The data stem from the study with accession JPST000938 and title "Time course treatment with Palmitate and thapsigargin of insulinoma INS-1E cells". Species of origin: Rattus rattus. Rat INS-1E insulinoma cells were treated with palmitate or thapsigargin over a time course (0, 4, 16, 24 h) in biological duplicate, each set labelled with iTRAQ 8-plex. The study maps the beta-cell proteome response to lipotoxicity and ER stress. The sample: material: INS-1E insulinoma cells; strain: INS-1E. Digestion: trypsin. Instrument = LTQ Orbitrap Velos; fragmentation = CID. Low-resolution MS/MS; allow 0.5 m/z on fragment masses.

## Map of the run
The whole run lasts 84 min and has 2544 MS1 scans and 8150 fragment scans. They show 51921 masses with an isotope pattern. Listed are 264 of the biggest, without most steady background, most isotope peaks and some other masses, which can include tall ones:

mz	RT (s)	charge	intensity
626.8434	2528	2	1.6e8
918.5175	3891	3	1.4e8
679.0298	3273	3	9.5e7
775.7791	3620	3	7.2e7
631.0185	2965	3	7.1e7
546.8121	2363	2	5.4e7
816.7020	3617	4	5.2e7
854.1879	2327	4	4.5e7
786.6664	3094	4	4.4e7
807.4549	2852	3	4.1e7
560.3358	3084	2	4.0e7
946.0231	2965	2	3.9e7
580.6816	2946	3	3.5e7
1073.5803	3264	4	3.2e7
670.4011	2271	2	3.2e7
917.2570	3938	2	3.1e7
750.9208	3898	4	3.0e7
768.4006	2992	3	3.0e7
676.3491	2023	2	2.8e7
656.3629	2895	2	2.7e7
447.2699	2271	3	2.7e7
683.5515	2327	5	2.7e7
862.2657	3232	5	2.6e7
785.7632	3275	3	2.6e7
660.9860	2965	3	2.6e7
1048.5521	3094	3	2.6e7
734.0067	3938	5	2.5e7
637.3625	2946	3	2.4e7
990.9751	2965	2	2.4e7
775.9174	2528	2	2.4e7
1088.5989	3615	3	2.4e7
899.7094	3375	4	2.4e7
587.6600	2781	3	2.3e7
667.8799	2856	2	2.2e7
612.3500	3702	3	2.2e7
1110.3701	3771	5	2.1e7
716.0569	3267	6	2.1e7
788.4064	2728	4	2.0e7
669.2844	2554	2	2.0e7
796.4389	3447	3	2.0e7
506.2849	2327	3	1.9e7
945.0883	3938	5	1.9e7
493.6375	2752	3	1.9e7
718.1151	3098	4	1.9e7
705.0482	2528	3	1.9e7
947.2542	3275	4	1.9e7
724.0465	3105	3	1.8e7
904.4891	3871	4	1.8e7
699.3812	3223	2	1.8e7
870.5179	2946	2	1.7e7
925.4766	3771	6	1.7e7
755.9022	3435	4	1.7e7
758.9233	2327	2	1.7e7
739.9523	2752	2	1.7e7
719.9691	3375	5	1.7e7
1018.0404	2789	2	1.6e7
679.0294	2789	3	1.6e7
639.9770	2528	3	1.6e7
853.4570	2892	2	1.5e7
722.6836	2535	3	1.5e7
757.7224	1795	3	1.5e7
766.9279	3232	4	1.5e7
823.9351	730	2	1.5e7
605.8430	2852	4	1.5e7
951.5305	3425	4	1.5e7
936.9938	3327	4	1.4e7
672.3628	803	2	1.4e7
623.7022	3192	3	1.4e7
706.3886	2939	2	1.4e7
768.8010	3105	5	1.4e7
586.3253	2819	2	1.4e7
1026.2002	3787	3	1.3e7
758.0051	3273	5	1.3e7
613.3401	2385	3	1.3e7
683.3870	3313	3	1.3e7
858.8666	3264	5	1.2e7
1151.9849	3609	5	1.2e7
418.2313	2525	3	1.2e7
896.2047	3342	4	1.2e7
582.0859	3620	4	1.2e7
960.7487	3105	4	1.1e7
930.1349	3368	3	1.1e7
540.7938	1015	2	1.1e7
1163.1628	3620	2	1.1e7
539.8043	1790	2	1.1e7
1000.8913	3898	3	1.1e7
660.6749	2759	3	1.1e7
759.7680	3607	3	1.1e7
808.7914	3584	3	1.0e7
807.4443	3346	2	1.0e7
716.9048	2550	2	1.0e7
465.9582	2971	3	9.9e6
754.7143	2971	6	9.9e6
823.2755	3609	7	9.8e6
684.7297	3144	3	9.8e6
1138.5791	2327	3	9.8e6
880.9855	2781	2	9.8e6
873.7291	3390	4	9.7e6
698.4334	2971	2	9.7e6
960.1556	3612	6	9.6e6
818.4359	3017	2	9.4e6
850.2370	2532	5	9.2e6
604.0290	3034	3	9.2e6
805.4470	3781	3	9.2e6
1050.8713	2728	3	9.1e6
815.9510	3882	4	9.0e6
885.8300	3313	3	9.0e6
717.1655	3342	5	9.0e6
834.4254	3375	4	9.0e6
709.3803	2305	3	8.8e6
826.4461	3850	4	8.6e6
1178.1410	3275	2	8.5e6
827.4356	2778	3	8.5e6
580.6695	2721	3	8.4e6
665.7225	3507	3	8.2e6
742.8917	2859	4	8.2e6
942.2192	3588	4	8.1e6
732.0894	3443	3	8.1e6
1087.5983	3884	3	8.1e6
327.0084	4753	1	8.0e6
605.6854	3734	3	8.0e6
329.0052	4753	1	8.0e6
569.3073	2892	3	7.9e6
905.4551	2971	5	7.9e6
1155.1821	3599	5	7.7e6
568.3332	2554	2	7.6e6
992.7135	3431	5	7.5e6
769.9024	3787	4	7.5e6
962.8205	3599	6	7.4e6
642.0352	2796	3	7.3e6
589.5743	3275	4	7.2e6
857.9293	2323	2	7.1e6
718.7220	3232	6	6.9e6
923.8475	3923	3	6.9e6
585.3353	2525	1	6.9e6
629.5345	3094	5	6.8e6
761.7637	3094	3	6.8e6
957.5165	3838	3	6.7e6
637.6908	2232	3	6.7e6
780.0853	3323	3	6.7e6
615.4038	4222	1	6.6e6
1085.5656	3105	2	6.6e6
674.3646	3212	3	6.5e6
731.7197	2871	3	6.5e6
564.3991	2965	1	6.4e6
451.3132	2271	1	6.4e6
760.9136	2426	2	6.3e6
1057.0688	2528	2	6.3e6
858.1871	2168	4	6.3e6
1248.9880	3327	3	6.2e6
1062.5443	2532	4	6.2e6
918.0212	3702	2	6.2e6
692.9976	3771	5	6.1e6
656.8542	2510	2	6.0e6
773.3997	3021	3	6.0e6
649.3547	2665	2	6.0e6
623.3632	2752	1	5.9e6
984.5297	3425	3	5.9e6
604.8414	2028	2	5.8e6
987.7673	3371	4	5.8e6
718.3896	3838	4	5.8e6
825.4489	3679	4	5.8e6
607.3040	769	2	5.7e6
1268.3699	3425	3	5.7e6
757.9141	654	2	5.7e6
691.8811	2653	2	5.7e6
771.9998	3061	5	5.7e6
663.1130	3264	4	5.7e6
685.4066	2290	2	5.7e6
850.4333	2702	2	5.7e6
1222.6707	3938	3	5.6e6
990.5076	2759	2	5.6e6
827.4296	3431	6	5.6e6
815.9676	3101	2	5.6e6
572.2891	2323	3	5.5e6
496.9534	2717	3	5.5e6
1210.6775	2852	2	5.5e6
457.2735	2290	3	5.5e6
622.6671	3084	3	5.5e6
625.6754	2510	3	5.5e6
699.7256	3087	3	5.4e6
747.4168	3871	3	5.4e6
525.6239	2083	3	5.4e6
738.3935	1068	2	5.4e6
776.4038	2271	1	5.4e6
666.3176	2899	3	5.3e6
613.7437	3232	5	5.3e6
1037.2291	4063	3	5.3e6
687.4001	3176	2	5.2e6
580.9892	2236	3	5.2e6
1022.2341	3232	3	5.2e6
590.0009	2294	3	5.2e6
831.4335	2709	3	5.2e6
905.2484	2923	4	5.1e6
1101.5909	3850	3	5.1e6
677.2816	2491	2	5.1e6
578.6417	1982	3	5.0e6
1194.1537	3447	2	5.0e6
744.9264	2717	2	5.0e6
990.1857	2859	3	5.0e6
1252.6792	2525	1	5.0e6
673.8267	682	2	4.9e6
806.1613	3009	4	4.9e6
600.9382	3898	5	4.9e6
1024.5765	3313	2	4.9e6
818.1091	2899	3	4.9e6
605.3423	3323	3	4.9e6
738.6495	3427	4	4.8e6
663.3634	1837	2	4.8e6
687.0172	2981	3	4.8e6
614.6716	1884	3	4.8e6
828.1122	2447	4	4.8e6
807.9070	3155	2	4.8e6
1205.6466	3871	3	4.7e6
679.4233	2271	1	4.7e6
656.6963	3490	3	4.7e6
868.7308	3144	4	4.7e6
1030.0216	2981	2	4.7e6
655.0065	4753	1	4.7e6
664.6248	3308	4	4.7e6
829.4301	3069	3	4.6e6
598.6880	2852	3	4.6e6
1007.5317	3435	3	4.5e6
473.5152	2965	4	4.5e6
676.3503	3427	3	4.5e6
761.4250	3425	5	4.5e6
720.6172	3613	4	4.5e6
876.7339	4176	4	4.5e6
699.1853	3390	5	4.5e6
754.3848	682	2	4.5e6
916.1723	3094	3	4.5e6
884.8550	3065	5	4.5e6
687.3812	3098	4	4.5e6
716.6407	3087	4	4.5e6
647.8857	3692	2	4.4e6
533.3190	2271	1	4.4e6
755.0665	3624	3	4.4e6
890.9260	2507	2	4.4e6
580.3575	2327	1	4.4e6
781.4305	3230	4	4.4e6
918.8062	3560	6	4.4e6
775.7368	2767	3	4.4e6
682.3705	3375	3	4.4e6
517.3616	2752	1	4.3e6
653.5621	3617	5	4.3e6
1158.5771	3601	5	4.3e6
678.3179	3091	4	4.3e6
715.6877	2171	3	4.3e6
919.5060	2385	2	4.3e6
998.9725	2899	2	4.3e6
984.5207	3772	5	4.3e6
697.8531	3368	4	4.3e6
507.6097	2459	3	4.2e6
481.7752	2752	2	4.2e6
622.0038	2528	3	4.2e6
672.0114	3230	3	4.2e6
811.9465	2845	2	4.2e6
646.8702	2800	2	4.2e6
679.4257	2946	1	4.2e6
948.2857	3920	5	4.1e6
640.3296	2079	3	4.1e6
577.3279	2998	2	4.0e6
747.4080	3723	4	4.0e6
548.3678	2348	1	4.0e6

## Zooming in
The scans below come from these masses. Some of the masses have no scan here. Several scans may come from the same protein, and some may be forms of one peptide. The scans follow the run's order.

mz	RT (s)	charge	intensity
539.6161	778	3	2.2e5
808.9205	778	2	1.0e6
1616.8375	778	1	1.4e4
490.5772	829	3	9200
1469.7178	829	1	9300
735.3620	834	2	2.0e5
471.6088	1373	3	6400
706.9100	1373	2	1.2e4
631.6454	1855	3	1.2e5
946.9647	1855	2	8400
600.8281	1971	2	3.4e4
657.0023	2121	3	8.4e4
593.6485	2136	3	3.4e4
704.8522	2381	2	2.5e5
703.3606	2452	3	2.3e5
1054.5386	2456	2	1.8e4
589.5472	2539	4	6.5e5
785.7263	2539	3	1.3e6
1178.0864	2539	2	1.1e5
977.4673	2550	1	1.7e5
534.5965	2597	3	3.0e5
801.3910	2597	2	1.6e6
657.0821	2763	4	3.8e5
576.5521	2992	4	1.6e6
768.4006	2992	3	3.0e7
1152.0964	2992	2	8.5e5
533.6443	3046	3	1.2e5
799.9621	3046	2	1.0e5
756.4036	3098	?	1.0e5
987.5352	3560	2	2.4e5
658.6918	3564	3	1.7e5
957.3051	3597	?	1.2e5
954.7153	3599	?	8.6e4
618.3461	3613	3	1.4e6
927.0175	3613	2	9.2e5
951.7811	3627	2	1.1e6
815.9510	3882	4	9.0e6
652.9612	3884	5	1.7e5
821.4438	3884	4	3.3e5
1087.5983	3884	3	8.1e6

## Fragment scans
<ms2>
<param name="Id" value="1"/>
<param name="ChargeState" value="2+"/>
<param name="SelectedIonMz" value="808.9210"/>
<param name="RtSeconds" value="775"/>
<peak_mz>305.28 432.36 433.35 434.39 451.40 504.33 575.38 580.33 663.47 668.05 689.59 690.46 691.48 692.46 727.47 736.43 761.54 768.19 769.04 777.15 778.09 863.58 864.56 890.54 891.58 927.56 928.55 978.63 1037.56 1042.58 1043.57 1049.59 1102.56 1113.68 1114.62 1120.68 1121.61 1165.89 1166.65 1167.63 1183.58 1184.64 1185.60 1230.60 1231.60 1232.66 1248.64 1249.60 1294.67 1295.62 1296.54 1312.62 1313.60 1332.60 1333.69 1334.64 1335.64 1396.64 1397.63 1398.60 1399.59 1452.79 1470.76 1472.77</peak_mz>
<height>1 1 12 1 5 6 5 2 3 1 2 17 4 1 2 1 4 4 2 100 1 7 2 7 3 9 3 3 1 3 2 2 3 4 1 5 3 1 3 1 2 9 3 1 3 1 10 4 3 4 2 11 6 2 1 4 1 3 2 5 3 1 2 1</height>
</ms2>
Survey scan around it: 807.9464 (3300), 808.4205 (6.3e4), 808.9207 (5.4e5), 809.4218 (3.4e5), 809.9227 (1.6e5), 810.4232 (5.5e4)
Proposed peptide: [iTRAQ8plex]-QAADAEM[Oxidation]EK[iTRAQ8plex] [high]
Protein: Plectin (Plec, P30427, Rattus norvegicus)
Fragment annotation: 433.35: b1, 451.40: y1, 504.33: b2, 575.38: b3, 690.46: b4, 691.48: b4 isotope, 727.47: y3, 761.54: b5, 890.54: b6, 891.58: b6 isotope, 927.56: y5, 928.55: y5 isotope, 1037.56: b7, 1042.58: y6, 1043.57: y6 isotope, 1113.68: y7, 1114.62: y7 isotope, 1184.64: y8, 1185.60: y8 isotope

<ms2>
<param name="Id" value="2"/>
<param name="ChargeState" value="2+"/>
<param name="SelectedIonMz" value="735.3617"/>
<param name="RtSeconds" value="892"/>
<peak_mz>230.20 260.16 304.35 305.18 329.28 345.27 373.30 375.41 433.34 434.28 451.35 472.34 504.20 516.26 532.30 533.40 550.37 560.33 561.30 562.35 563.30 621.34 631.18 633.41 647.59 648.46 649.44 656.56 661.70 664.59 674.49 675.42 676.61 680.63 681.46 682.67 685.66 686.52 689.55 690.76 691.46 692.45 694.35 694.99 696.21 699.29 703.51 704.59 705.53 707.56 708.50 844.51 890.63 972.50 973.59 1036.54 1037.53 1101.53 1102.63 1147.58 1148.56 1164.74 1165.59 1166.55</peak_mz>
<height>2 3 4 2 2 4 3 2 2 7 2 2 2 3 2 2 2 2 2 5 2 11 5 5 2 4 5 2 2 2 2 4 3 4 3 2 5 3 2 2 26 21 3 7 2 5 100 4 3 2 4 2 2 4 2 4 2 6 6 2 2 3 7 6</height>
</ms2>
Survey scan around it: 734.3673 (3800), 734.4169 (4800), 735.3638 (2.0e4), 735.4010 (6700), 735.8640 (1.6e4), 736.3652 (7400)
Proposed peptide: [iTRAQ8plex]-EQLM[Oxidation]SQEER [fairly high]
Protein: Guanine nucleotide-binding protein-like 1 (Gnl1, Q6MG06, Rattus norvegicus)
Fragment annotation: 434.28: b1, 562.35: b2, 563.30: b2 isotope, 675.42: b3, 1036.54: y8, 1166.55: b7

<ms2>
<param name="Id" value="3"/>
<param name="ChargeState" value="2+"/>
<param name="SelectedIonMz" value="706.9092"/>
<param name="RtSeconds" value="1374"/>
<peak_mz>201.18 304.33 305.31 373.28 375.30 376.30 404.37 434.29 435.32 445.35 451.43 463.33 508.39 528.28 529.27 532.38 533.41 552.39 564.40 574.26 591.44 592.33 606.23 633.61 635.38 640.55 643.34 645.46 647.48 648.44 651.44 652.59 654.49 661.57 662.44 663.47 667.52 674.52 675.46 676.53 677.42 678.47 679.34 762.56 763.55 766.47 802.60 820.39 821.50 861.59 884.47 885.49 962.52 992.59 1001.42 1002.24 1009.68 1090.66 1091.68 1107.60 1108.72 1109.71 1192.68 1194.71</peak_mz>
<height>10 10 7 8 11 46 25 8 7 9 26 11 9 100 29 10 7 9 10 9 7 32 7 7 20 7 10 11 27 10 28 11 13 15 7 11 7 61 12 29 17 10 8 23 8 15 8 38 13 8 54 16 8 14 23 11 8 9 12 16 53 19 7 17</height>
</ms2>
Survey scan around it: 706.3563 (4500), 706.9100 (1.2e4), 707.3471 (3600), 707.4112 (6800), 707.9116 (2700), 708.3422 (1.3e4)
Proposed peptide: [iTRAQ8plex]-VQDDVTK[iTRAQ8plex] [high]
Protein: CCA tRNA nucleotidyltransferase 1, mitochondrial (Trnt1, Q4VBH2, Rattus norvegicus)
Fragment annotation: 376.30: a1, 404.37: b1, 434.29: y1-NH3, 451.43: y1, 532.38: b2, 552.39: y2, 633.61: y3-H2O, 647.48: b3, 648.44: b3 isotope, 651.44: y3, 652.59: y3 isotope, 762.56: b4, 763.55: b4 isotope, 766.47: y4, 861.59: b5, 962.52: b6, 992.59: y6-NH3, 1009.68: y6

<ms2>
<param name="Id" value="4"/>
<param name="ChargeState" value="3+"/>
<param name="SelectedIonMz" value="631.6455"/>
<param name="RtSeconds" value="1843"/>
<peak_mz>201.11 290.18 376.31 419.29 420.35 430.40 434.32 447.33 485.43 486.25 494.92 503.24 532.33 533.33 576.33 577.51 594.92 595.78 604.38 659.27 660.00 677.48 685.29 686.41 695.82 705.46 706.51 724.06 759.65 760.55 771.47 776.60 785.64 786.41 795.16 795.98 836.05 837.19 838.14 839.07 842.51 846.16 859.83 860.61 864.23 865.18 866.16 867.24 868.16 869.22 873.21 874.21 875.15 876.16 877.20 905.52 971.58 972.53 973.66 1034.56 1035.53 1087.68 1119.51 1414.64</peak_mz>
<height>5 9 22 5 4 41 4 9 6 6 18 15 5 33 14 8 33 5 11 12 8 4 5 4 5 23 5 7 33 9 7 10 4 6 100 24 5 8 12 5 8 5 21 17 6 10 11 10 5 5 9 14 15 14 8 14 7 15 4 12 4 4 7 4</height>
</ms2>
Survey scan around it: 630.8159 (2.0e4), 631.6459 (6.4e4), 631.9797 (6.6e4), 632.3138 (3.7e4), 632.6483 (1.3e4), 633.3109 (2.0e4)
Proposed peptide: [iTRAQ8plex]-AAEEAEEAREQAER [high]
Protein: Plectin (Plec, P30427, Rattus norvegicus)
Fragment annotation: 376.31: b1, 419.29: a2, 430.40: y7^2+, 447.33: b2, 494.92: y8^2+, 503.24: y4, 576.33: b3, 594.92: y10^2+, 659.27: y11^2+, 677.48: a4, 695.82: b10^2+, 705.46: b4, 706.51: b4 isotope, 724.06: y12^2+, 759.65: y13^2+, 771.47: y6-NH3, 776.60: b5, 786.41: b12-H2O^2+, 795.16: b12^2+, 842.51: y7-NH3, 859.83: b13^2+, 905.52: b6, 971.58: y8-NH3, 1034.56: b7, 1035.53: b7 isotope, 1087.68: b8-H2O

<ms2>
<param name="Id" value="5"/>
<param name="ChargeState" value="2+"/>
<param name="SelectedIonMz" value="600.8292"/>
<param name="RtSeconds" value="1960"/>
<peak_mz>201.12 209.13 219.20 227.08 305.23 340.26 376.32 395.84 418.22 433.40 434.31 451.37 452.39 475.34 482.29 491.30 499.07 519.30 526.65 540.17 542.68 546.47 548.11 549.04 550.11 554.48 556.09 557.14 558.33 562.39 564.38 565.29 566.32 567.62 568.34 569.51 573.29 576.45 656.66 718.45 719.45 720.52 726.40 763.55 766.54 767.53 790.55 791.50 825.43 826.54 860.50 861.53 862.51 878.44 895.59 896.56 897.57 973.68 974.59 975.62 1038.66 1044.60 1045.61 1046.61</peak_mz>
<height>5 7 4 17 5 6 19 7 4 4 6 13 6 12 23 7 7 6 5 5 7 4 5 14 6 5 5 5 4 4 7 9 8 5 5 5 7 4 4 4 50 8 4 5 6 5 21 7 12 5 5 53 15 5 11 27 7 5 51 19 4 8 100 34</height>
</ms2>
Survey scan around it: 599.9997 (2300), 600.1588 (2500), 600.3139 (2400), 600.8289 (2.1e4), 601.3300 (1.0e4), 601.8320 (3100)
Proposed peptide: [iTRAQ8plex]-AVEDAALAH [high]
Protein: non-specific serine/threonine protein kinase (Mapkapk2, Q80ZF4, Rattus norvegicus)
Fragment annotation: 209.13: y2-H2O, 227.08: y2, 340.26: y3, 376.32: b1, 475.34: b2, 482.29: y5, 576.45: a3, 719.45: b4, 720.52: b4 isotope, 726.40: y7, 790.55: b5, 791.50: b5 isotope, 825.43: y8, 826.54: y8 isotope, 861.53: b6, 862.51: b6 isotope, 974.59: b7, 975.62: b7 isotope, 1045.61: b8, 1046.61: b8 isotope

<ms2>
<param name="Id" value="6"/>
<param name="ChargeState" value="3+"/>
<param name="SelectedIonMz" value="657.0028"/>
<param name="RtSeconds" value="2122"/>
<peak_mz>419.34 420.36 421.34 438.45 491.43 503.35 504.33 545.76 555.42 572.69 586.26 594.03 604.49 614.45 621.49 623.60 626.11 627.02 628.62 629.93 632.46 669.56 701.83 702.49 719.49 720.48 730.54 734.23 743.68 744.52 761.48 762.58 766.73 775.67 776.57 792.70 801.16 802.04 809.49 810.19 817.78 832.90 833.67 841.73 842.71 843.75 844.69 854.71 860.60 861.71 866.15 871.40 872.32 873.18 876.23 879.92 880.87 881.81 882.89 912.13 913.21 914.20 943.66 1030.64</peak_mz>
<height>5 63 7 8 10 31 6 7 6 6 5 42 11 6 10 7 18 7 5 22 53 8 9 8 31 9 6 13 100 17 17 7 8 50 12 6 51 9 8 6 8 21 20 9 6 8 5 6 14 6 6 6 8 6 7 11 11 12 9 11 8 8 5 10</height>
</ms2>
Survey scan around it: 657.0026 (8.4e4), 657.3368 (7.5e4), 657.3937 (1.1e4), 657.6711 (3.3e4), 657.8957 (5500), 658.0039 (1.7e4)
Proposed peptide: [iTRAQ8plex]-DALDRSM[Oxidation]VEEGTGLR [high]
Protein: Plectin (Plec, P30427, Rattus norvegicus)
Fragment annotation: 420.36: b1, 421.34: b1 isotope, 438.45: b5^2+, 491.43: b2, 503.35: y5, 555.42: b7^2+, 604.49: b3, 614.45: y6-H2O, 626.11: y11^2+, 632.46: y6, 669.56: b9^2+, 719.49: b4, 720.48: b4 isotope, 734.23: b10^2+, 761.48: y7, 775.67: y14^2+, 841.73: b13^2+, 860.60: y8, 861.71: y8 isotope

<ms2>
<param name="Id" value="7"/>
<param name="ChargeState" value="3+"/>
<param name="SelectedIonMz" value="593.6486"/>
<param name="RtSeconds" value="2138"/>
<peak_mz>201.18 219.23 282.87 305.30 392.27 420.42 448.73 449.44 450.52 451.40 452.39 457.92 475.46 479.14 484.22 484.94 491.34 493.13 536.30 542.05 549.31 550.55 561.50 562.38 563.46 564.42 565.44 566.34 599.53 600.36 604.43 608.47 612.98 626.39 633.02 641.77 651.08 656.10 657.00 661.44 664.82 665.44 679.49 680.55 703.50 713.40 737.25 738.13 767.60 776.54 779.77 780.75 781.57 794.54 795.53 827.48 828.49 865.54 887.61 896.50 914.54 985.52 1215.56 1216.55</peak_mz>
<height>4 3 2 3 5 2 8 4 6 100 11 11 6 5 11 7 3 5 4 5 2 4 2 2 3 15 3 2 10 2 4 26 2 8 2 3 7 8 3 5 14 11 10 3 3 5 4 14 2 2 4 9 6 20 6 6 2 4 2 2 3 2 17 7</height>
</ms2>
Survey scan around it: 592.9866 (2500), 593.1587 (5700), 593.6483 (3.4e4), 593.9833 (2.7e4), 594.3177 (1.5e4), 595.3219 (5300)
Proposed peptide: [iTRAQ8plex]-SSFSNSADDIK[iTRAQ8plex] [high]
Protein: Cbx5 protein (Cbx5, B2RYU7, Rattus norvegicus)
Fragment annotation: 282.87: y2^2+, 392.27: b1, 448.73: b6-H2O^2+, 451.40: y1, 452.39: y1 isotope, 457.92: b6^2+, 484.22: b7-H2O^2+, 564.42: y2, 565.44: y2 isotope, 599.53: b9-H2O^2+, 608.47: b9^2+ or b3-H2O, 626.39: b3, 651.08: y9^2+, 661.44: y3-H2O, 664.82: b10^2+, 679.49: y3, 680.55: y3 isotope, 713.40: b4, 776.54: y4-H2O, 794.54: y4, 795.53: y4 isotope, 827.48: b5, 828.49: b5 isotope, 865.54: y5, 896.50: b6-H2O, 914.54: b6, 985.52: b7, 1215.56: b9, 1216.55: b9 isotope

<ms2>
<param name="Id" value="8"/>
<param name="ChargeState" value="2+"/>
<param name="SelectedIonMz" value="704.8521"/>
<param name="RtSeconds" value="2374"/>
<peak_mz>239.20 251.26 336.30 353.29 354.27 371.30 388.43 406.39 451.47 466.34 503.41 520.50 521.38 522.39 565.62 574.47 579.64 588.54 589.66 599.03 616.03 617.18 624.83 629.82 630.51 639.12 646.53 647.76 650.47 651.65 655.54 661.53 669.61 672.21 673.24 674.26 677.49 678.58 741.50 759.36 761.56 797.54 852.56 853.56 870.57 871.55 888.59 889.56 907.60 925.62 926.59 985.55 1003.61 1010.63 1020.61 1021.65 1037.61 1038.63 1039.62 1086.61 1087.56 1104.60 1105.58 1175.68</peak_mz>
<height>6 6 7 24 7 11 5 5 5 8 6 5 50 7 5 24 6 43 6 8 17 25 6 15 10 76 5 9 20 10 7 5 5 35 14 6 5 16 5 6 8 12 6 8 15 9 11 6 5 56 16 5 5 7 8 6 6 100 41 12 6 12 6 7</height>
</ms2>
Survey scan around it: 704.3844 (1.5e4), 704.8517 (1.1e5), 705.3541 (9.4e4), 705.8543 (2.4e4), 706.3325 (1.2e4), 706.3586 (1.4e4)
Proposed peptide: [iTRAQ8plex]-TDEFQLHTN [high]
Protein: Non-selective voltage-gated ion channel VDAC1 (Vdac1, Q9Z2L0, Rattus norvegicus)
Fragment annotation: 353.29: y3-H2O, 371.30: y3, 406.39: b1, 466.34: y4-H2O, 503.41: b2-H2O, 521.38: b2, 522.39: b2 isotope, 588.54: b7^2+, 639.12: b8^2+, 650.47: b3, 651.65: b3 isotope, 741.50: y6-H2O, 797.54: b4, 870.57: y7-H2O, 888.59: y7, 889.56: y7 isotope, 907.60: b5-H2O, 925.62: b5, 926.59: b5 isotope, 985.55: y8-H2O, 1003.61: y8, 1010.63: a6, 1020.61: b6-H2O, 1038.63: b6, 1039.62: b6 isotope, 1175.68: b7

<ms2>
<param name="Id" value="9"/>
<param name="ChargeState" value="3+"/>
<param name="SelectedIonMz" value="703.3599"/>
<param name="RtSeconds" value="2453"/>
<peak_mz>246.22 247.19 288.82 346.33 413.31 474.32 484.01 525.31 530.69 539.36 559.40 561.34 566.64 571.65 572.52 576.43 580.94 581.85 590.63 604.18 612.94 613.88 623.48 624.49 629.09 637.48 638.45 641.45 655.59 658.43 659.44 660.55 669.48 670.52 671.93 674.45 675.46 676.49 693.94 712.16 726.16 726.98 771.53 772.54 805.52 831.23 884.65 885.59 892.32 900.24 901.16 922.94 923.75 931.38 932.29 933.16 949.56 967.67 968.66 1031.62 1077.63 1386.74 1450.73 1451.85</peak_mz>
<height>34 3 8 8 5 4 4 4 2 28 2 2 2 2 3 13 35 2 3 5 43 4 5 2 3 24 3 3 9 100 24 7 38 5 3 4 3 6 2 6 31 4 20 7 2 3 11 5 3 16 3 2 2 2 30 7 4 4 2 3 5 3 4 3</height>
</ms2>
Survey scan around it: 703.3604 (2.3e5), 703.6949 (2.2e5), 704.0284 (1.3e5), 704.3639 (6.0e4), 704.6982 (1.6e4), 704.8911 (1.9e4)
Proposed peptide: [iTRAQ8plex]-RDDNSGQM[Oxidation]LLPLSDAR [high]
Protein: Plectin (Plec, P30427, Rattus norvegicus)
Fragment annotation: 246.22: y2, 288.82: b2^2+, 346.33: b3^2+, 539.36: b7^2+, 559.40: b2-NH3, 561.34: y5, 576.43: b2, 612.94: b8^2+, 641.45: y6-NH3, 658.43: y6, 659.44: y6 isotope, 669.48: b9^2+, 674.45: b3-NH3, 726.16: b10^2+, 771.53: y7, 772.54: y7 isotope, 805.52: b4, 831.23: b12^2+, 884.65: y8, 885.59: y8 isotope, 932.29: b14^2+, 949.56: b6, 967.67: b15^2+, 1031.62: y9, 1077.63: b7, 1450.73: b10, 1451.85: b10 isotope

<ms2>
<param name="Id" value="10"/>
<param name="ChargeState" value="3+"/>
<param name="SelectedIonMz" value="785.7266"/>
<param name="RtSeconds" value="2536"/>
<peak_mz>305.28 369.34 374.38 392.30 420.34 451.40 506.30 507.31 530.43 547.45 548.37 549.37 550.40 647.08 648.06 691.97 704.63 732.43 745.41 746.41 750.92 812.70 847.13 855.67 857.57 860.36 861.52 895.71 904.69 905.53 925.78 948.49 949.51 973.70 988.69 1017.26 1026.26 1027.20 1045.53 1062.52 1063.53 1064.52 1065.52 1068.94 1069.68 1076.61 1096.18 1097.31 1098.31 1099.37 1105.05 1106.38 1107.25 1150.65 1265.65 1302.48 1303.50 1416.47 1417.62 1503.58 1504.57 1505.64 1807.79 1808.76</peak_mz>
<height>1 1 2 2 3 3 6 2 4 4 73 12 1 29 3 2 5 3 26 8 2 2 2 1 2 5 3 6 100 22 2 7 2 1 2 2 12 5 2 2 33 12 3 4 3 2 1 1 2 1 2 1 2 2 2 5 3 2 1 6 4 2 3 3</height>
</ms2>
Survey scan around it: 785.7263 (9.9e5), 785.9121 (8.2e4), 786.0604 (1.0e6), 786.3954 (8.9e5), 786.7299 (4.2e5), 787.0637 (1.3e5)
Proposed peptide: [iTRAQ8plex]-SNPETDDYRYFDPK[iTRAQ8plex] [high]
Protein: Sec1 family domain-containing protein 1 (Scfd1, Q62991, Rattus norvegicus)
Fragment annotation: 392.30: b1, 451.40: y1, 506.30: b2, 507.31: b2 isotope, 530.43: y2-H2O, 548.37: y2, 549.37: y2 isotope, 647.08: y7^2+, 704.63: y8^2+, 732.43: b4, 812.70: y10^2+, 847.13: b11^2+, 904.69: b12^2+, 925.78: y12^2+, 948.49: b6, 949.51: b6 isotope, 1063.53: b7, 1064.52: b7 isotope, 1807.79: b12, 1808.76: b12 isotope

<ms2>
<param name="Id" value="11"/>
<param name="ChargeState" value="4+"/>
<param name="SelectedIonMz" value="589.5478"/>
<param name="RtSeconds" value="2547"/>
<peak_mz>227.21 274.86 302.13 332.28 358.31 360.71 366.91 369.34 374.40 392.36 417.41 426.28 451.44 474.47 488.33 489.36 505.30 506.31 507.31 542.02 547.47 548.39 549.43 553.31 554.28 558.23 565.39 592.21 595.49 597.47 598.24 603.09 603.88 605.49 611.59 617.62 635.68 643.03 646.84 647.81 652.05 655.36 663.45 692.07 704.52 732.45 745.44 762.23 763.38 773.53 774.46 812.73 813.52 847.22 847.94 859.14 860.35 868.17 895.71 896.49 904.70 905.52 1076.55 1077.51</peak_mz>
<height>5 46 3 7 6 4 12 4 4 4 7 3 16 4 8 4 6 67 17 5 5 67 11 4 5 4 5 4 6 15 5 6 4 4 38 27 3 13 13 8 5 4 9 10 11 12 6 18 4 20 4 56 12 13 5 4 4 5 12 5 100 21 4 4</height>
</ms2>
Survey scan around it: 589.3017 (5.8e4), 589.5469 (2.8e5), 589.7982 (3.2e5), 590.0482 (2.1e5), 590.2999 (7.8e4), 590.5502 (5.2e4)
The same neutral mass as scan 10, at another charge and at about the same time. Shared peaks include that scan's b4, b11^2+, b12^2+, y1, y2, y7^2+, y8^2+ and y10^2+.
Proposed peptide: [iTRAQ8plex]-SNPETDDYRYFDPK[iTRAQ8plex] [high]
Protein: Sec1 family domain-containing protein 1 (Scfd1, Q62991, Rattus norvegicus)
Fragment annotation: 274.86: y2^2+, 332.28: y3^2+, 366.91: b4^2+, 392.36: b1, 451.44: y1, 488.33: b2-H2O, 506.31: b2, 507.31: b2 isotope, 548.39: y2, 549.43: y2 isotope, 565.39: y6^2+, 617.62: y12^3+, 646.84: y7^2+, 663.45: y3, 692.07: b9^2+, 704.52: y8^2+, 732.45: b4, 762.23: y9^2+, 773.53: b10^2+, 812.73: y10^2+, 847.22: b11^2+, 895.71: b12-H2O^2+, 904.70: b12^2+

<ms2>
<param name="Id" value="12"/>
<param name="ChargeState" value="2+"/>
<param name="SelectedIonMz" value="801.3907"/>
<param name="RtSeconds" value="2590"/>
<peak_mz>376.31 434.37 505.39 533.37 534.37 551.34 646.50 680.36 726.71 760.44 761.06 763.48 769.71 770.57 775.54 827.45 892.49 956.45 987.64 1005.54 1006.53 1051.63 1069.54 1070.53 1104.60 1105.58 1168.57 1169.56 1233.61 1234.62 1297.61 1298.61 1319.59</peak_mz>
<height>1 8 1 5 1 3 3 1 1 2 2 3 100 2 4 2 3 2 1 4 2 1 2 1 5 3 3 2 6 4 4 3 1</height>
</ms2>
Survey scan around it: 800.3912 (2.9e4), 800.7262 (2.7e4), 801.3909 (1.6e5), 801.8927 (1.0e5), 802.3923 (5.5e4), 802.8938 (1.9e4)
Proposed peptide: [iTRAQ8plex]-EVLEM[Oxidation]ESAW[Dioxidation]R [fairly high]
Protein: Plectin (Plec, P30427, Rattus norvegicus)
Fragment annotation: 434.37: b1, 505.39: a2, 551.34: y4, 646.50: b3, 775.54: b4, 1069.54: y8, 1070.53: y8 isotope, 1168.57: y9, 1169.56: y9 isotope

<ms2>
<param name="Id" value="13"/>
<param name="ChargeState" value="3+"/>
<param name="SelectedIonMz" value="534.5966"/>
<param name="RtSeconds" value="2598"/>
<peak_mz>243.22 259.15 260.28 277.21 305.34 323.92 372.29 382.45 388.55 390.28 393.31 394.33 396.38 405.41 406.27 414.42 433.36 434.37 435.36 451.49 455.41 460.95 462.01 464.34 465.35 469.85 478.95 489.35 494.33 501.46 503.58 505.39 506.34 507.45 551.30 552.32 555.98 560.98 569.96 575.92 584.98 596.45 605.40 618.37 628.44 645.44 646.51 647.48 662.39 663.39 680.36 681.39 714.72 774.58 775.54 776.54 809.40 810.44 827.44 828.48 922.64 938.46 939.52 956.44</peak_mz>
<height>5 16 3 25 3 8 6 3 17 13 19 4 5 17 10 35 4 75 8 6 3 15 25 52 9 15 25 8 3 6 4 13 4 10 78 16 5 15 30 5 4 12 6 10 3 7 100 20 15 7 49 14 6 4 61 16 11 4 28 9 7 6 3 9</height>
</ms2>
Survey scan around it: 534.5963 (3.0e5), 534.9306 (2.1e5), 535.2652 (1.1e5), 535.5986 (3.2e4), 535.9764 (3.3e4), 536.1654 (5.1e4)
Same neutral mass as scan 12, at another charge and at about the same time. The peaks in common include scan 12's b1, b3, b4 and y4.
Proposed peptide: [iTRAQ8plex]-EVLEM[Oxidation]ESAW[Dioxidation]R [fairly high]
Protein: Plectin (Plec, P30427, Rattus norvegicus)
Fragment annotation: 323.92: b3^2+, 393.31: y2, 394.33: y2 isotope, 405.41: y6-H2O^2+, 414.42: y6^2+, 434.37: b1, 435.36: b1 isotope, 462.01: b5^2+, 464.34: y3, 465.35: y3 isotope, 469.85: y7-H2O^2+, 478.95: y7^2+, 505.39: a2, 551.30: y4, 552.32: y4 isotope, 560.98: b7-H2O^2+, 569.96: b7^2+, 584.98: y9^2+, 596.45: b8-H2O^2+, 605.40: b8^2+, 628.44: b3-H2O, 646.51: b3, 647.48: b3 isotope, 662.39: y5-H2O, 680.36: y5, 681.39: y5 isotope, 775.54: b4, 776.54: b4 isotope, 809.40: y6-H2O, 827.44: y6, 828.48: y6 isotope, 922.64: b5, 938.46: y7-H2O, 939.52: y7-H2O isotope, 956.44: y7

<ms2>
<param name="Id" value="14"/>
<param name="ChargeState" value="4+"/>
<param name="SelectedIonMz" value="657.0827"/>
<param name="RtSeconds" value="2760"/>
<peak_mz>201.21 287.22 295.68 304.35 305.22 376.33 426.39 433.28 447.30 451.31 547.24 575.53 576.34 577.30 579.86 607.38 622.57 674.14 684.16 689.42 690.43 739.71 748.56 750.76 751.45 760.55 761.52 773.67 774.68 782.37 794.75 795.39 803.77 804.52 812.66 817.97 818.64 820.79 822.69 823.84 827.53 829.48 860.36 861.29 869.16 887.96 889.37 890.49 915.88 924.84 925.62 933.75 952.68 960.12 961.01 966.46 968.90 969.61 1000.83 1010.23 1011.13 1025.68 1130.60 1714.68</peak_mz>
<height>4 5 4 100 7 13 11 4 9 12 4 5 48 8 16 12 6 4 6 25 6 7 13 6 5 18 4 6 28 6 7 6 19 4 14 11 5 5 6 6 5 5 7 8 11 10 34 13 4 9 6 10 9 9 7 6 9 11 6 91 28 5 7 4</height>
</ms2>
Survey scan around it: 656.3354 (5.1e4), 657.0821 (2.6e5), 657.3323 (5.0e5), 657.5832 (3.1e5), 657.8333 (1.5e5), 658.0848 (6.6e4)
Proposed peptide: [iTRAQ8plex]-AAELAEIQTEEREEDFRER [high]
Protein: WD repeat and HMG-box DNA-binding protein 1 (Wdhd1, D3ZN63, Rattus norvegicus)
Fragment annotation: 287.22: y2-NH3, 304.35: y4^2+ or y2, 376.33: b1, 426.39: y6^2+, 447.30: b2, 576.34: b3, 577.30: b3 isotope, 579.86: y13^3+, 607.38: y4, 684.16: y16^3+, 689.42: b4, 690.43: b4 isotope, 748.56: y11^2+, 750.76: y18^3+, 760.55: b5, 761.52: b5 isotope, 812.66: y12^2+, 817.97: b18^3+, 869.16: y13^2+, 887.96: b13^2+, 889.37: b6, 890.49: b6 isotope, 933.75: y14^2+, 952.68: b14^2+, 960.12: y15-H2O^2+, 968.90: y15^2+, 1010.23: b15^2+, 1025.68: y16^2+, 1130.60: b8

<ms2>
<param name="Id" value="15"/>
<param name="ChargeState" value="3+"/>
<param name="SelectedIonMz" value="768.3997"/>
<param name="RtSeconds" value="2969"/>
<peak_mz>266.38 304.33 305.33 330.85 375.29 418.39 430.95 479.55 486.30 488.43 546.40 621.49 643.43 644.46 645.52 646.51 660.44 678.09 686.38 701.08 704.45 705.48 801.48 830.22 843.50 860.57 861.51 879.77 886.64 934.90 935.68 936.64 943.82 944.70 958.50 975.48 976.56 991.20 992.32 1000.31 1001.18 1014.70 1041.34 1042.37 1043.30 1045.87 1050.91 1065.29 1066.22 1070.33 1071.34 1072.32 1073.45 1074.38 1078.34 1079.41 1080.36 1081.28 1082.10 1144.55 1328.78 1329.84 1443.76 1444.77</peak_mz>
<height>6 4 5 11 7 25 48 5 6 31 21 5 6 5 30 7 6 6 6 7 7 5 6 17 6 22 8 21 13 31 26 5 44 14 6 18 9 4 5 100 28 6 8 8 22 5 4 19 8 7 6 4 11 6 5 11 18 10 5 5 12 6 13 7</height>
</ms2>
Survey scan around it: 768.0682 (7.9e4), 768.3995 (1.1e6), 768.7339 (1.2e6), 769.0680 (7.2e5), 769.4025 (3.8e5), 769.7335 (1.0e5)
Proposed peptide: [iTRAQ8plex]-IQVLQQQADDAEERAER [high]
Protein: Tropomyosin alpha-3 chain (Tpm3, Q63610, Rattus norvegicus)
Fragment annotation: 266.38: y4^2+, 304.33: y2, 330.85: y5^2+, 375.29: y3, 418.39: b1, 430.95: y7^2+ or y11^3+, 488.43: y8^2+, 546.40: b2, 643.43: y5-NH3, 645.52: b3 or y11^2+, 660.44: y5, 830.22: y14^2+, 843.50: y7-NH3, 860.57: y7, 861.51: y7 isotope, 879.77: y15^2+, 886.64: b5, 943.82: y16^2+, 958.50: y8-NH3, 975.48: y8, 976.56: y8 isotope, 1000.31: b15^2+, 1014.70: b6, 1065.29: b16^2+, 1073.45: y9-NH3, 1074.38: y9-NH3 isotope, 1144.55: y10-NH3, 1328.78: b9, 1329.84: b9 isotope, 1443.76: b10, 1444.77: b10 isotope

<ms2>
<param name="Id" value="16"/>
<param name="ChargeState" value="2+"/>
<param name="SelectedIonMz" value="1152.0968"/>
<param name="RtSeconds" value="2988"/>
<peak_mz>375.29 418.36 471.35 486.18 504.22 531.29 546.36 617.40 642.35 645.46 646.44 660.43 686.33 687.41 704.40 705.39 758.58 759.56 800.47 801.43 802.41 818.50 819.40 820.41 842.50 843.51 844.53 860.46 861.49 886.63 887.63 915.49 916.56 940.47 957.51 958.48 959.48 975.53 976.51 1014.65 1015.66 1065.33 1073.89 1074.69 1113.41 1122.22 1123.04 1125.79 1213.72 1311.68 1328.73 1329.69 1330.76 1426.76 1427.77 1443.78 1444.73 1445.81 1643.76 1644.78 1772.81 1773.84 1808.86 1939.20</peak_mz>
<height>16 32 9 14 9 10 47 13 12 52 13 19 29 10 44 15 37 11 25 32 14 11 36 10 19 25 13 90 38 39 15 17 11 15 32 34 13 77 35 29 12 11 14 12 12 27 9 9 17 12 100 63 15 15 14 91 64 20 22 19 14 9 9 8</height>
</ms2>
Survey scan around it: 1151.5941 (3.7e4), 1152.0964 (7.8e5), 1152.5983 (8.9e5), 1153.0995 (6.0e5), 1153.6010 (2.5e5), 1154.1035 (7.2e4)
Same neutral mass as scan 15, in a different charge state and at about the same time. The peaks in common include scan 15's b5, b6, b9, b10, y3, y5, y7 and y8.
Proposed peptide: [iTRAQ8plex]-IQVLQQQADDAEERAER [high]
Protein: Tropomyosin alpha-3 chain (Tpm3, Q63610, Rattus norvegicus)
Fragment annotation: 375.29: y3, 418.36: b1, 531.29: y4, 546.36: b2, 617.40: a3, 642.35: y5-H2O, 645.46: b3, 646.44: b3 isotope, 660.43: y5, 758.58: b4, 759.56: b4 isotope, 842.50: y7-H2O, 843.51: y7-NH3, 844.53: y7-NH3 isotope, 860.46: y7, 861.49: y7 isotope, 886.63: b5, 887.63: b5 isotope, 958.48: y8-NH3, 959.48: y8-NH3 isotope, 975.53: y8, 976.51: y8 isotope, 1014.65: b6, 1015.66: b6 isotope, 1125.79: b7-NH3, 1213.72: b8, 1311.68: b9-NH3, 1328.73: b9, 1329.69: b9 isotope, 1426.76: b10-NH3, 1427.77: b10-NH3 isotope, 1443.78: b10, 1444.73: b10 isotope, 1643.76: b12, 1644.78: b12 isotope, 1772.81: b13, 1773.84: b13 isotope

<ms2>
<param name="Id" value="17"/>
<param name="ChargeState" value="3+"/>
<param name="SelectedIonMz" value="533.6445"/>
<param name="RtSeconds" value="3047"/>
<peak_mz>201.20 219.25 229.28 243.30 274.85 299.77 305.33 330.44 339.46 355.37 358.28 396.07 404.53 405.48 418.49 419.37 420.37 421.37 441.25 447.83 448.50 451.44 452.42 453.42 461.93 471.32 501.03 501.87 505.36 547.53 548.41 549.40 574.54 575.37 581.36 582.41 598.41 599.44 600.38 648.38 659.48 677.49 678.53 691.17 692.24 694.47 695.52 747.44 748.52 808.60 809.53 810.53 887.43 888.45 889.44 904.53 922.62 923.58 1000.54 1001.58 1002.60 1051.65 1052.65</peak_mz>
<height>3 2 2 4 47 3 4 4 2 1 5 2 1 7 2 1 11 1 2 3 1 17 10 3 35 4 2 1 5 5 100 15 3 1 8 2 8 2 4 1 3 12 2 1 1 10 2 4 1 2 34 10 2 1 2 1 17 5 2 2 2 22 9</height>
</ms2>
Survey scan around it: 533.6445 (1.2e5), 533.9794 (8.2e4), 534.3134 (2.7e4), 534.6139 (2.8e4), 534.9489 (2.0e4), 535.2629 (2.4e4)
Proposed peptide: [iTRAQ8plex]-FELDIEPK[iTRAQ8plex] [fairly high]
Protein: Transmembrane protein 259 (Tmem259, F1LPC5, Rattus norvegicus)
Fragment annotation: 274.85: y2^2+, 405.48: b4^2+, 451.44: y1, 461.93: b5^2+, 548.41: y2, 549.40: y2 isotope, 574.54: y7^2+, 581.36: b2, 582.41: b2 isotope, 659.48: y3-H2O, 677.49: y3, 678.53: y3 isotope, 694.47: b3, 695.52: b3 isotope, 809.53: b4, 810.53: b4 isotope, 922.62: b5, 923.58: b5 isotope, 1051.65: b6, 1052.65: b6 isotope

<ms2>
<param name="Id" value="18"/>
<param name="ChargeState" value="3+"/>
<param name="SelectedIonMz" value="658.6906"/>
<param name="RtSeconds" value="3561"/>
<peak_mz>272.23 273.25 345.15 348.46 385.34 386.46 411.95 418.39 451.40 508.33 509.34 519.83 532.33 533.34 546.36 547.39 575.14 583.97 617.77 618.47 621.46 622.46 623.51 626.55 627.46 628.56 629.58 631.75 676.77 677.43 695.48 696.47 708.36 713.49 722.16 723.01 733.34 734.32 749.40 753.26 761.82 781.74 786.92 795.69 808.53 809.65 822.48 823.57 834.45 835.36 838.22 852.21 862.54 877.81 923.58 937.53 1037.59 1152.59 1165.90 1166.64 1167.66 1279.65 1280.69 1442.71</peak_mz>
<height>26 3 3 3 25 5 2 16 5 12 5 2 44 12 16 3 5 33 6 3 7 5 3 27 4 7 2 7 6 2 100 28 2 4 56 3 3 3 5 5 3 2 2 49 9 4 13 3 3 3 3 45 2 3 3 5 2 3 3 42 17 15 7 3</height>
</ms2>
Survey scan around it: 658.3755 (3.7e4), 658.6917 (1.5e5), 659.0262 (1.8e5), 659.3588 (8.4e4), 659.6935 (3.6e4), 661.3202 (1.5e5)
Proposed peptide: [iTRAQ8plex]-IQLYDNDIYFIPR [high]
Protein: Round spermatid basic protein 1-like (Rsbn1l, A0A8I6AD71, Rattus norvegicus)
Fragment annotation: 272.23: y2, 385.34: y3, 386.46: y3 isotope, 418.39: b1, 532.33: y4, 533.34: y4 isotope, 546.36: b2, 547.39: b2 isotope, 583.97: b7^2+, 677.43: y5-H2O, 695.48: y5, 696.47: y5 isotope, 722.16: b9^2+, 795.69: b10^2+, 808.53: y6, 809.65: y6 isotope, 822.48: b4, 823.57: b4 isotope, 852.21: b11^2+, 923.58: y7, 937.53: b5, 1037.59: y8, 1152.59: y9, 1166.64: b7, 1167.66: b7 isotope, 1279.65: b8, 1280.69: b8 isotope, 1442.71: b9

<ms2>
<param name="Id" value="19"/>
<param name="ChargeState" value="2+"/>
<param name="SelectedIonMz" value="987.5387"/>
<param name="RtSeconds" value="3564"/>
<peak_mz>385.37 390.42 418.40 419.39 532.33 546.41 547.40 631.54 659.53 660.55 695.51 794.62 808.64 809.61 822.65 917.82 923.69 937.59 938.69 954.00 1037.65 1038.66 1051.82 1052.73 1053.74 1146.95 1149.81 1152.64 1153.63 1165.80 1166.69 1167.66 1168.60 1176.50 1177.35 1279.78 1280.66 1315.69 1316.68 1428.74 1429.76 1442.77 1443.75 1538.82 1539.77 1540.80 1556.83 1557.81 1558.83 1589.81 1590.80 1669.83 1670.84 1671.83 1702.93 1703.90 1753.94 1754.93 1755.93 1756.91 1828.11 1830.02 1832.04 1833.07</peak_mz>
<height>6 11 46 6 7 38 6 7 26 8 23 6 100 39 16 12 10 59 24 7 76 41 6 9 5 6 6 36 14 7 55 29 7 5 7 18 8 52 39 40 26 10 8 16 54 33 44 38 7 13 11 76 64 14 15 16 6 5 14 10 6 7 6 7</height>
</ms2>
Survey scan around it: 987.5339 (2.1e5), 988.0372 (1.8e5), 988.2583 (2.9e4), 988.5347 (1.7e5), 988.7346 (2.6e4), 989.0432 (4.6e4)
The same neutral mass as scan 18, at another charge and at about the same time. Shared peaks include scan 18's b9, y3, y4, y5, y6, y7, y8 and y9.
Proposed peptide: [iTRAQ8plex]-IQLYDNDIYFIPR [fairly high]
Protein: Round spermatid basic protein 1-like (Rsbn1l, A0A8I6AD71, Rattus norvegicus)
Fragment annotation: 385.37: y3, 390.42: a1, 418.40: b1, 419.39: b1 isotope, 532.33: y4, 546.41: b2, 547.40: b2 isotope, 631.54: a3, 659.53: b3, 660.55: b3 isotope, 695.51: y5, 794.62: a4, 808.64: y6, 809.61: y6 isotope, 822.65: b4, 923.69: y7, 937.59: b5, 938.69: b5 isotope, 1037.65: y8, 1038.66: y8 isotope, 1051.82: b6, 1149.81: b7-NH3, 1152.64: y9, 1153.63: y9 isotope, 1166.69: b7, 1167.66: b7 isotope, 1279.78: b8, 1280.66: b8 isotope, 1315.69: y10, 1316.68: y10 isotope, 1428.74: y11, 1429.76: y11 isotope, 1442.77: b9, 1443.75: b9 isotope, 1538.82: y12-H2O, 1556.83: y12, 1557.81: y12 isotope, 1589.81: b10, 1590.80: b10 isotope, 1702.93: b11, 1703.90: b11 isotope

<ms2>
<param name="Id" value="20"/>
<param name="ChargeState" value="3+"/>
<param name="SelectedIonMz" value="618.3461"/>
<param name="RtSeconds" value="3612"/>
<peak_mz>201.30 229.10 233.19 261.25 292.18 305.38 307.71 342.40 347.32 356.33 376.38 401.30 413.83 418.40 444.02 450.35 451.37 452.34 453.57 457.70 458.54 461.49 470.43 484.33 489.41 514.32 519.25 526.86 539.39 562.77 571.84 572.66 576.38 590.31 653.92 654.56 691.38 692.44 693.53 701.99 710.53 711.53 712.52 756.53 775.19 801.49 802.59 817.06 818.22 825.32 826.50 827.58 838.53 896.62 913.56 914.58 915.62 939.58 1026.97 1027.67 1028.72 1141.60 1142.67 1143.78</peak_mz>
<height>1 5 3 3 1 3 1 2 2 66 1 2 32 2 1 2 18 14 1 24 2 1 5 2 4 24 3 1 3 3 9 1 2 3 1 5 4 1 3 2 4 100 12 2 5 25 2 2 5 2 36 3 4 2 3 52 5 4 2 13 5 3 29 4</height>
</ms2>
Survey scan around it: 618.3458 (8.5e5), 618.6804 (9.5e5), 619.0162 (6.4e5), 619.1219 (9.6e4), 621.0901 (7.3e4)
Proposed peptide: [iTRAQ8plex]-FSDFLLDPYK[iTRAQ8plex] [high]
Protein: Tyrosine-protein kinase BAZ1B (Baz1b, A6J0E2, Rattus norvegicus)
Fragment annotation: 356.33: y3^2+, 413.83: y4^2+, 451.37: y1, 457.70: b5^2+, 470.43: y5^2+, 514.32: b6^2+, 539.39: b2, 571.84: b7^2+, 654.56: b3, 711.53: y3, 712.52: y3 isotope, 801.49: b4, 802.59: b4 isotope, 826.50: y4, 827.58: y4 isotope, 896.62: b5-H2O, 914.58: b5, 915.62: b5 isotope, 939.58: y5, 1027.67: b6, 1028.72: b6 isotope, 1142.67: b7, 1143.78: b7 isotope

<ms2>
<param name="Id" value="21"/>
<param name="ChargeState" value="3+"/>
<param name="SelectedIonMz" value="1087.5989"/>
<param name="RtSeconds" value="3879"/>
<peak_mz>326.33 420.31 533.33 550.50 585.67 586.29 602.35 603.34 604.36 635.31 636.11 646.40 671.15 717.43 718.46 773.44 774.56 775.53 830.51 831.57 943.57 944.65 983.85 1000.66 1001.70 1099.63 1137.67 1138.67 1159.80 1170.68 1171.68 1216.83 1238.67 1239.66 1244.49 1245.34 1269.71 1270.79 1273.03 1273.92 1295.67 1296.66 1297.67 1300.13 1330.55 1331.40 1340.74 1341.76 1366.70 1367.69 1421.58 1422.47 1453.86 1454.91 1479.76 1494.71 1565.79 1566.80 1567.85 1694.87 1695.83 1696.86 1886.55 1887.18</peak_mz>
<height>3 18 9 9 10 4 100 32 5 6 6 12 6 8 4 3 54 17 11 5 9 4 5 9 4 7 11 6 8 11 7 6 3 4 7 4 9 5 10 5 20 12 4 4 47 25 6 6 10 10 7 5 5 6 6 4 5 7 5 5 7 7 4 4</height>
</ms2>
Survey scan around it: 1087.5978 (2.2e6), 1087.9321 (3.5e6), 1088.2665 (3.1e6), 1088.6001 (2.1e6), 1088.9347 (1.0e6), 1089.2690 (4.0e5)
Proposed peptide: [iTRAQ8plex]-DLLQPEVAVALLEAQAGTGHIIDPATSAR [high]
Protein: Plectin (Plec, P30427, Rattus norvegicus)
Fragment annotation: 420.31: b1, 533.33: b2, 550.50: b7^2+, 602.35: y6, 603.34: y6 isotope, 646.40: b3, 717.43: y7, 718.46: y7 isotope, 774.56: b4, 775.53: b4 isotope, 830.51: y8, 831.57: y8 isotope, 943.57: y9, 944.65: y9 isotope, 1000.66: b6, 1001.70: b6 isotope, 1099.63: b7, 1137.67: y11, 1138.67: y11 isotope, 1159.80: b20^2+, 1170.68: b8, 1171.68: b8 isotope, 1238.67: y12, 1269.71: b9, 1270.79: b9 isotope, 1273.03: b22^2+, 1295.67: y13, 1296.66: y13 isotope, 1330.55: b23^2+, 1340.74: b10, 1341.76: b10 isotope, 1366.70: y14, 1367.69: y14 isotope, 1421.58: y28^2+, 1453.86: b11, 1454.91: b11 isotope, 1494.71: y15, 1565.79: y16, 1694.87: y17

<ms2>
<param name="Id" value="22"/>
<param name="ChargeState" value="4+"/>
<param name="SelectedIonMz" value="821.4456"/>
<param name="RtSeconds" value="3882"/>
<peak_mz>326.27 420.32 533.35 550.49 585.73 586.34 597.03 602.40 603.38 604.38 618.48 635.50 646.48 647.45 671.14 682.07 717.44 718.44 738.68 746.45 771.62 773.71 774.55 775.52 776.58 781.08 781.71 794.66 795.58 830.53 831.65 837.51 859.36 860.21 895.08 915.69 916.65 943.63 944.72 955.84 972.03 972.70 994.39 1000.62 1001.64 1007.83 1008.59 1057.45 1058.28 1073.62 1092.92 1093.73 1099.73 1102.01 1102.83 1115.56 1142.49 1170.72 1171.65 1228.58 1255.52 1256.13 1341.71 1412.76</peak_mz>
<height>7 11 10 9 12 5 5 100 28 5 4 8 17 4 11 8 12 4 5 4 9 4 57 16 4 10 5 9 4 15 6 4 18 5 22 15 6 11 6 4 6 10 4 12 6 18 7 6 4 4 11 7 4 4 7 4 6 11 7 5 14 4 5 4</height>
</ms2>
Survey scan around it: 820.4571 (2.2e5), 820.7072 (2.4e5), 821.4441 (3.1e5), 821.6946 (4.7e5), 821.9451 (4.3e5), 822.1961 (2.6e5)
Proposed peptide: not identified

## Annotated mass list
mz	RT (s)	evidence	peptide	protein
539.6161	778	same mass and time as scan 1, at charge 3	[iTRAQ8plex]-QAADAEM[Oxidation]EK[iTRAQ8plex]	Plec
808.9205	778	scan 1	[iTRAQ8plex]-QAADAEM[Oxidation]EK[iTRAQ8plex]	Plec
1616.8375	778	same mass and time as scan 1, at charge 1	[iTRAQ8plex]-QAADAEM[Oxidation]EK[iTRAQ8plex]	Plec
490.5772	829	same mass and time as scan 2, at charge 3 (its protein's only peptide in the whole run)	[iTRAQ8plex]-EQLM[Oxidation]SQEER	Gnl1 (rests on one peptide)
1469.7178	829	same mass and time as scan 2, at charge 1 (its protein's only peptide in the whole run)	[iTRAQ8plex]-EQLM[Oxidation]SQEER	Gnl1 (rests on one peptide)
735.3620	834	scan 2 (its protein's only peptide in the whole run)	[iTRAQ8plex]-EQLM[Oxidation]SQEER	Gnl1 (rests on one peptide)
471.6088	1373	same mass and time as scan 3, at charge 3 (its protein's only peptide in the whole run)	[iTRAQ8plex]-VQDDVTK[iTRAQ8plex]	Trnt1 (rests on one peptide)
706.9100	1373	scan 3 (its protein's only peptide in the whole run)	[iTRAQ8plex]-VQDDVTK[iTRAQ8plex]	Trnt1 (rests on one peptide)
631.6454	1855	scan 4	[iTRAQ8plex]-AAEEAEEAREQAER	Plec
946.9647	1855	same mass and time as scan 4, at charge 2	[iTRAQ8plex]-AAEEAEEAREQAER	Plec
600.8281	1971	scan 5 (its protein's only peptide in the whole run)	[iTRAQ8plex]-AVEDAALAH	Mapkapk2 (rests on one peptide)
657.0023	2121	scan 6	[iTRAQ8plex]-DALDRSM[Oxidation]VEEGTGLR	Plec
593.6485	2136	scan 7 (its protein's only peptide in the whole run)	[iTRAQ8plex]-SSFSNSADDIK[iTRAQ8plex]	Cbx5 (rests on one peptide)
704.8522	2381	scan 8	[iTRAQ8plex]-TDEFQLHTN	Vdac1
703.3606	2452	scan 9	[iTRAQ8plex]-RDDNSGQM[Oxidation]LLPLSDAR	Plec
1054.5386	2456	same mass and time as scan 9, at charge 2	[iTRAQ8plex]-RDDNSGQM[Oxidation]LLPLSDAR	Plec
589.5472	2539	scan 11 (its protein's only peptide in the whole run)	[iTRAQ8plex]-SNPETDDYRYFDPK[iTRAQ8plex]	Scfd1 (rests on one peptide)
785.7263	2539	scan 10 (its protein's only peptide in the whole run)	[iTRAQ8plex]-SNPETDDYRYFDPK[iTRAQ8plex]	Scfd1 (rests on one peptide)
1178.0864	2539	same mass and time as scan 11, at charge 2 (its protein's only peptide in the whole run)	[iTRAQ8plex]-SNPETDDYRYFDPK[iTRAQ8plex]	Scfd1 (rests on one peptide)
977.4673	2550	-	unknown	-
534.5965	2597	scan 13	[iTRAQ8plex]-EVLEM[Oxidation]ESAW[Dioxidation]R	Plec
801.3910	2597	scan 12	[iTRAQ8plex]-EVLEM[Oxidation]ESAW[Dioxidation]R	Plec
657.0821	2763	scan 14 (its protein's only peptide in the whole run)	[iTRAQ8plex]-AAELAEIQTEEREEDFRER	Wdhd1 (rests on one peptide)
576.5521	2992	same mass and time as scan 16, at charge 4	[iTRAQ8plex]-IQVLQQQADDAEERAER	Tpm3
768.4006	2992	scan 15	[iTRAQ8plex]-IQVLQQQADDAEERAER	Tpm3
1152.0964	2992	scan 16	[iTRAQ8plex]-IQVLQQQADDAEERAER	Tpm3
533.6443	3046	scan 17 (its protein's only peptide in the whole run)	[iTRAQ8plex]-FELDIEPK[iTRAQ8plex]	Tmem259 (rests on one peptide)
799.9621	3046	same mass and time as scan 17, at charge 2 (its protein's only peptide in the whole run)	[iTRAQ8plex]-FELDIEPK[iTRAQ8plex]	Tmem259 (rests on one peptide)
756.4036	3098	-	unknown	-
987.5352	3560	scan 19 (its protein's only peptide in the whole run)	[iTRAQ8plex]-IQLYDNDIYFIPR	Rsbn1l (rests on one peptide)
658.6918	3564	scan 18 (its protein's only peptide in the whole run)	[iTRAQ8plex]-IQLYDNDIYFIPR	Rsbn1l (rests on one peptide)
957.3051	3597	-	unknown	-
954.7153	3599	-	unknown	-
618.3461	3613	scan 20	[iTRAQ8plex]-FSDFLLDPYK[iTRAQ8plex]	Baz1b
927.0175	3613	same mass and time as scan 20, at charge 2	[iTRAQ8plex]-FSDFLLDPYK[iTRAQ8plex]	Baz1b
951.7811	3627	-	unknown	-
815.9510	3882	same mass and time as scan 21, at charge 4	[iTRAQ8plex]-DLLQPEVAVALLEAQAGTGHIIDPATSAR	Plec
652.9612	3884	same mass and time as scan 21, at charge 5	[iTRAQ8plex]-DLLQPEVAVALLEAQAGTGHIIDPATSAR	Plec
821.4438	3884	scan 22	unknown	-
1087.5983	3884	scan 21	[iTRAQ8plex]-DLLQPEVAVALLEAQAGTGHIIDPATSAR	Plec

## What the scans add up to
- Scans 1, 4, 6, 9, 12, 13 and 21: 6 peptides of Plectin (Plec, P30427, Rattus norvegicus). These scans cover residues 2229-2242, 2301-2309, 3187-3215, 3815-3824, 4006-4021 and 4588-4602 of its 4687 residues.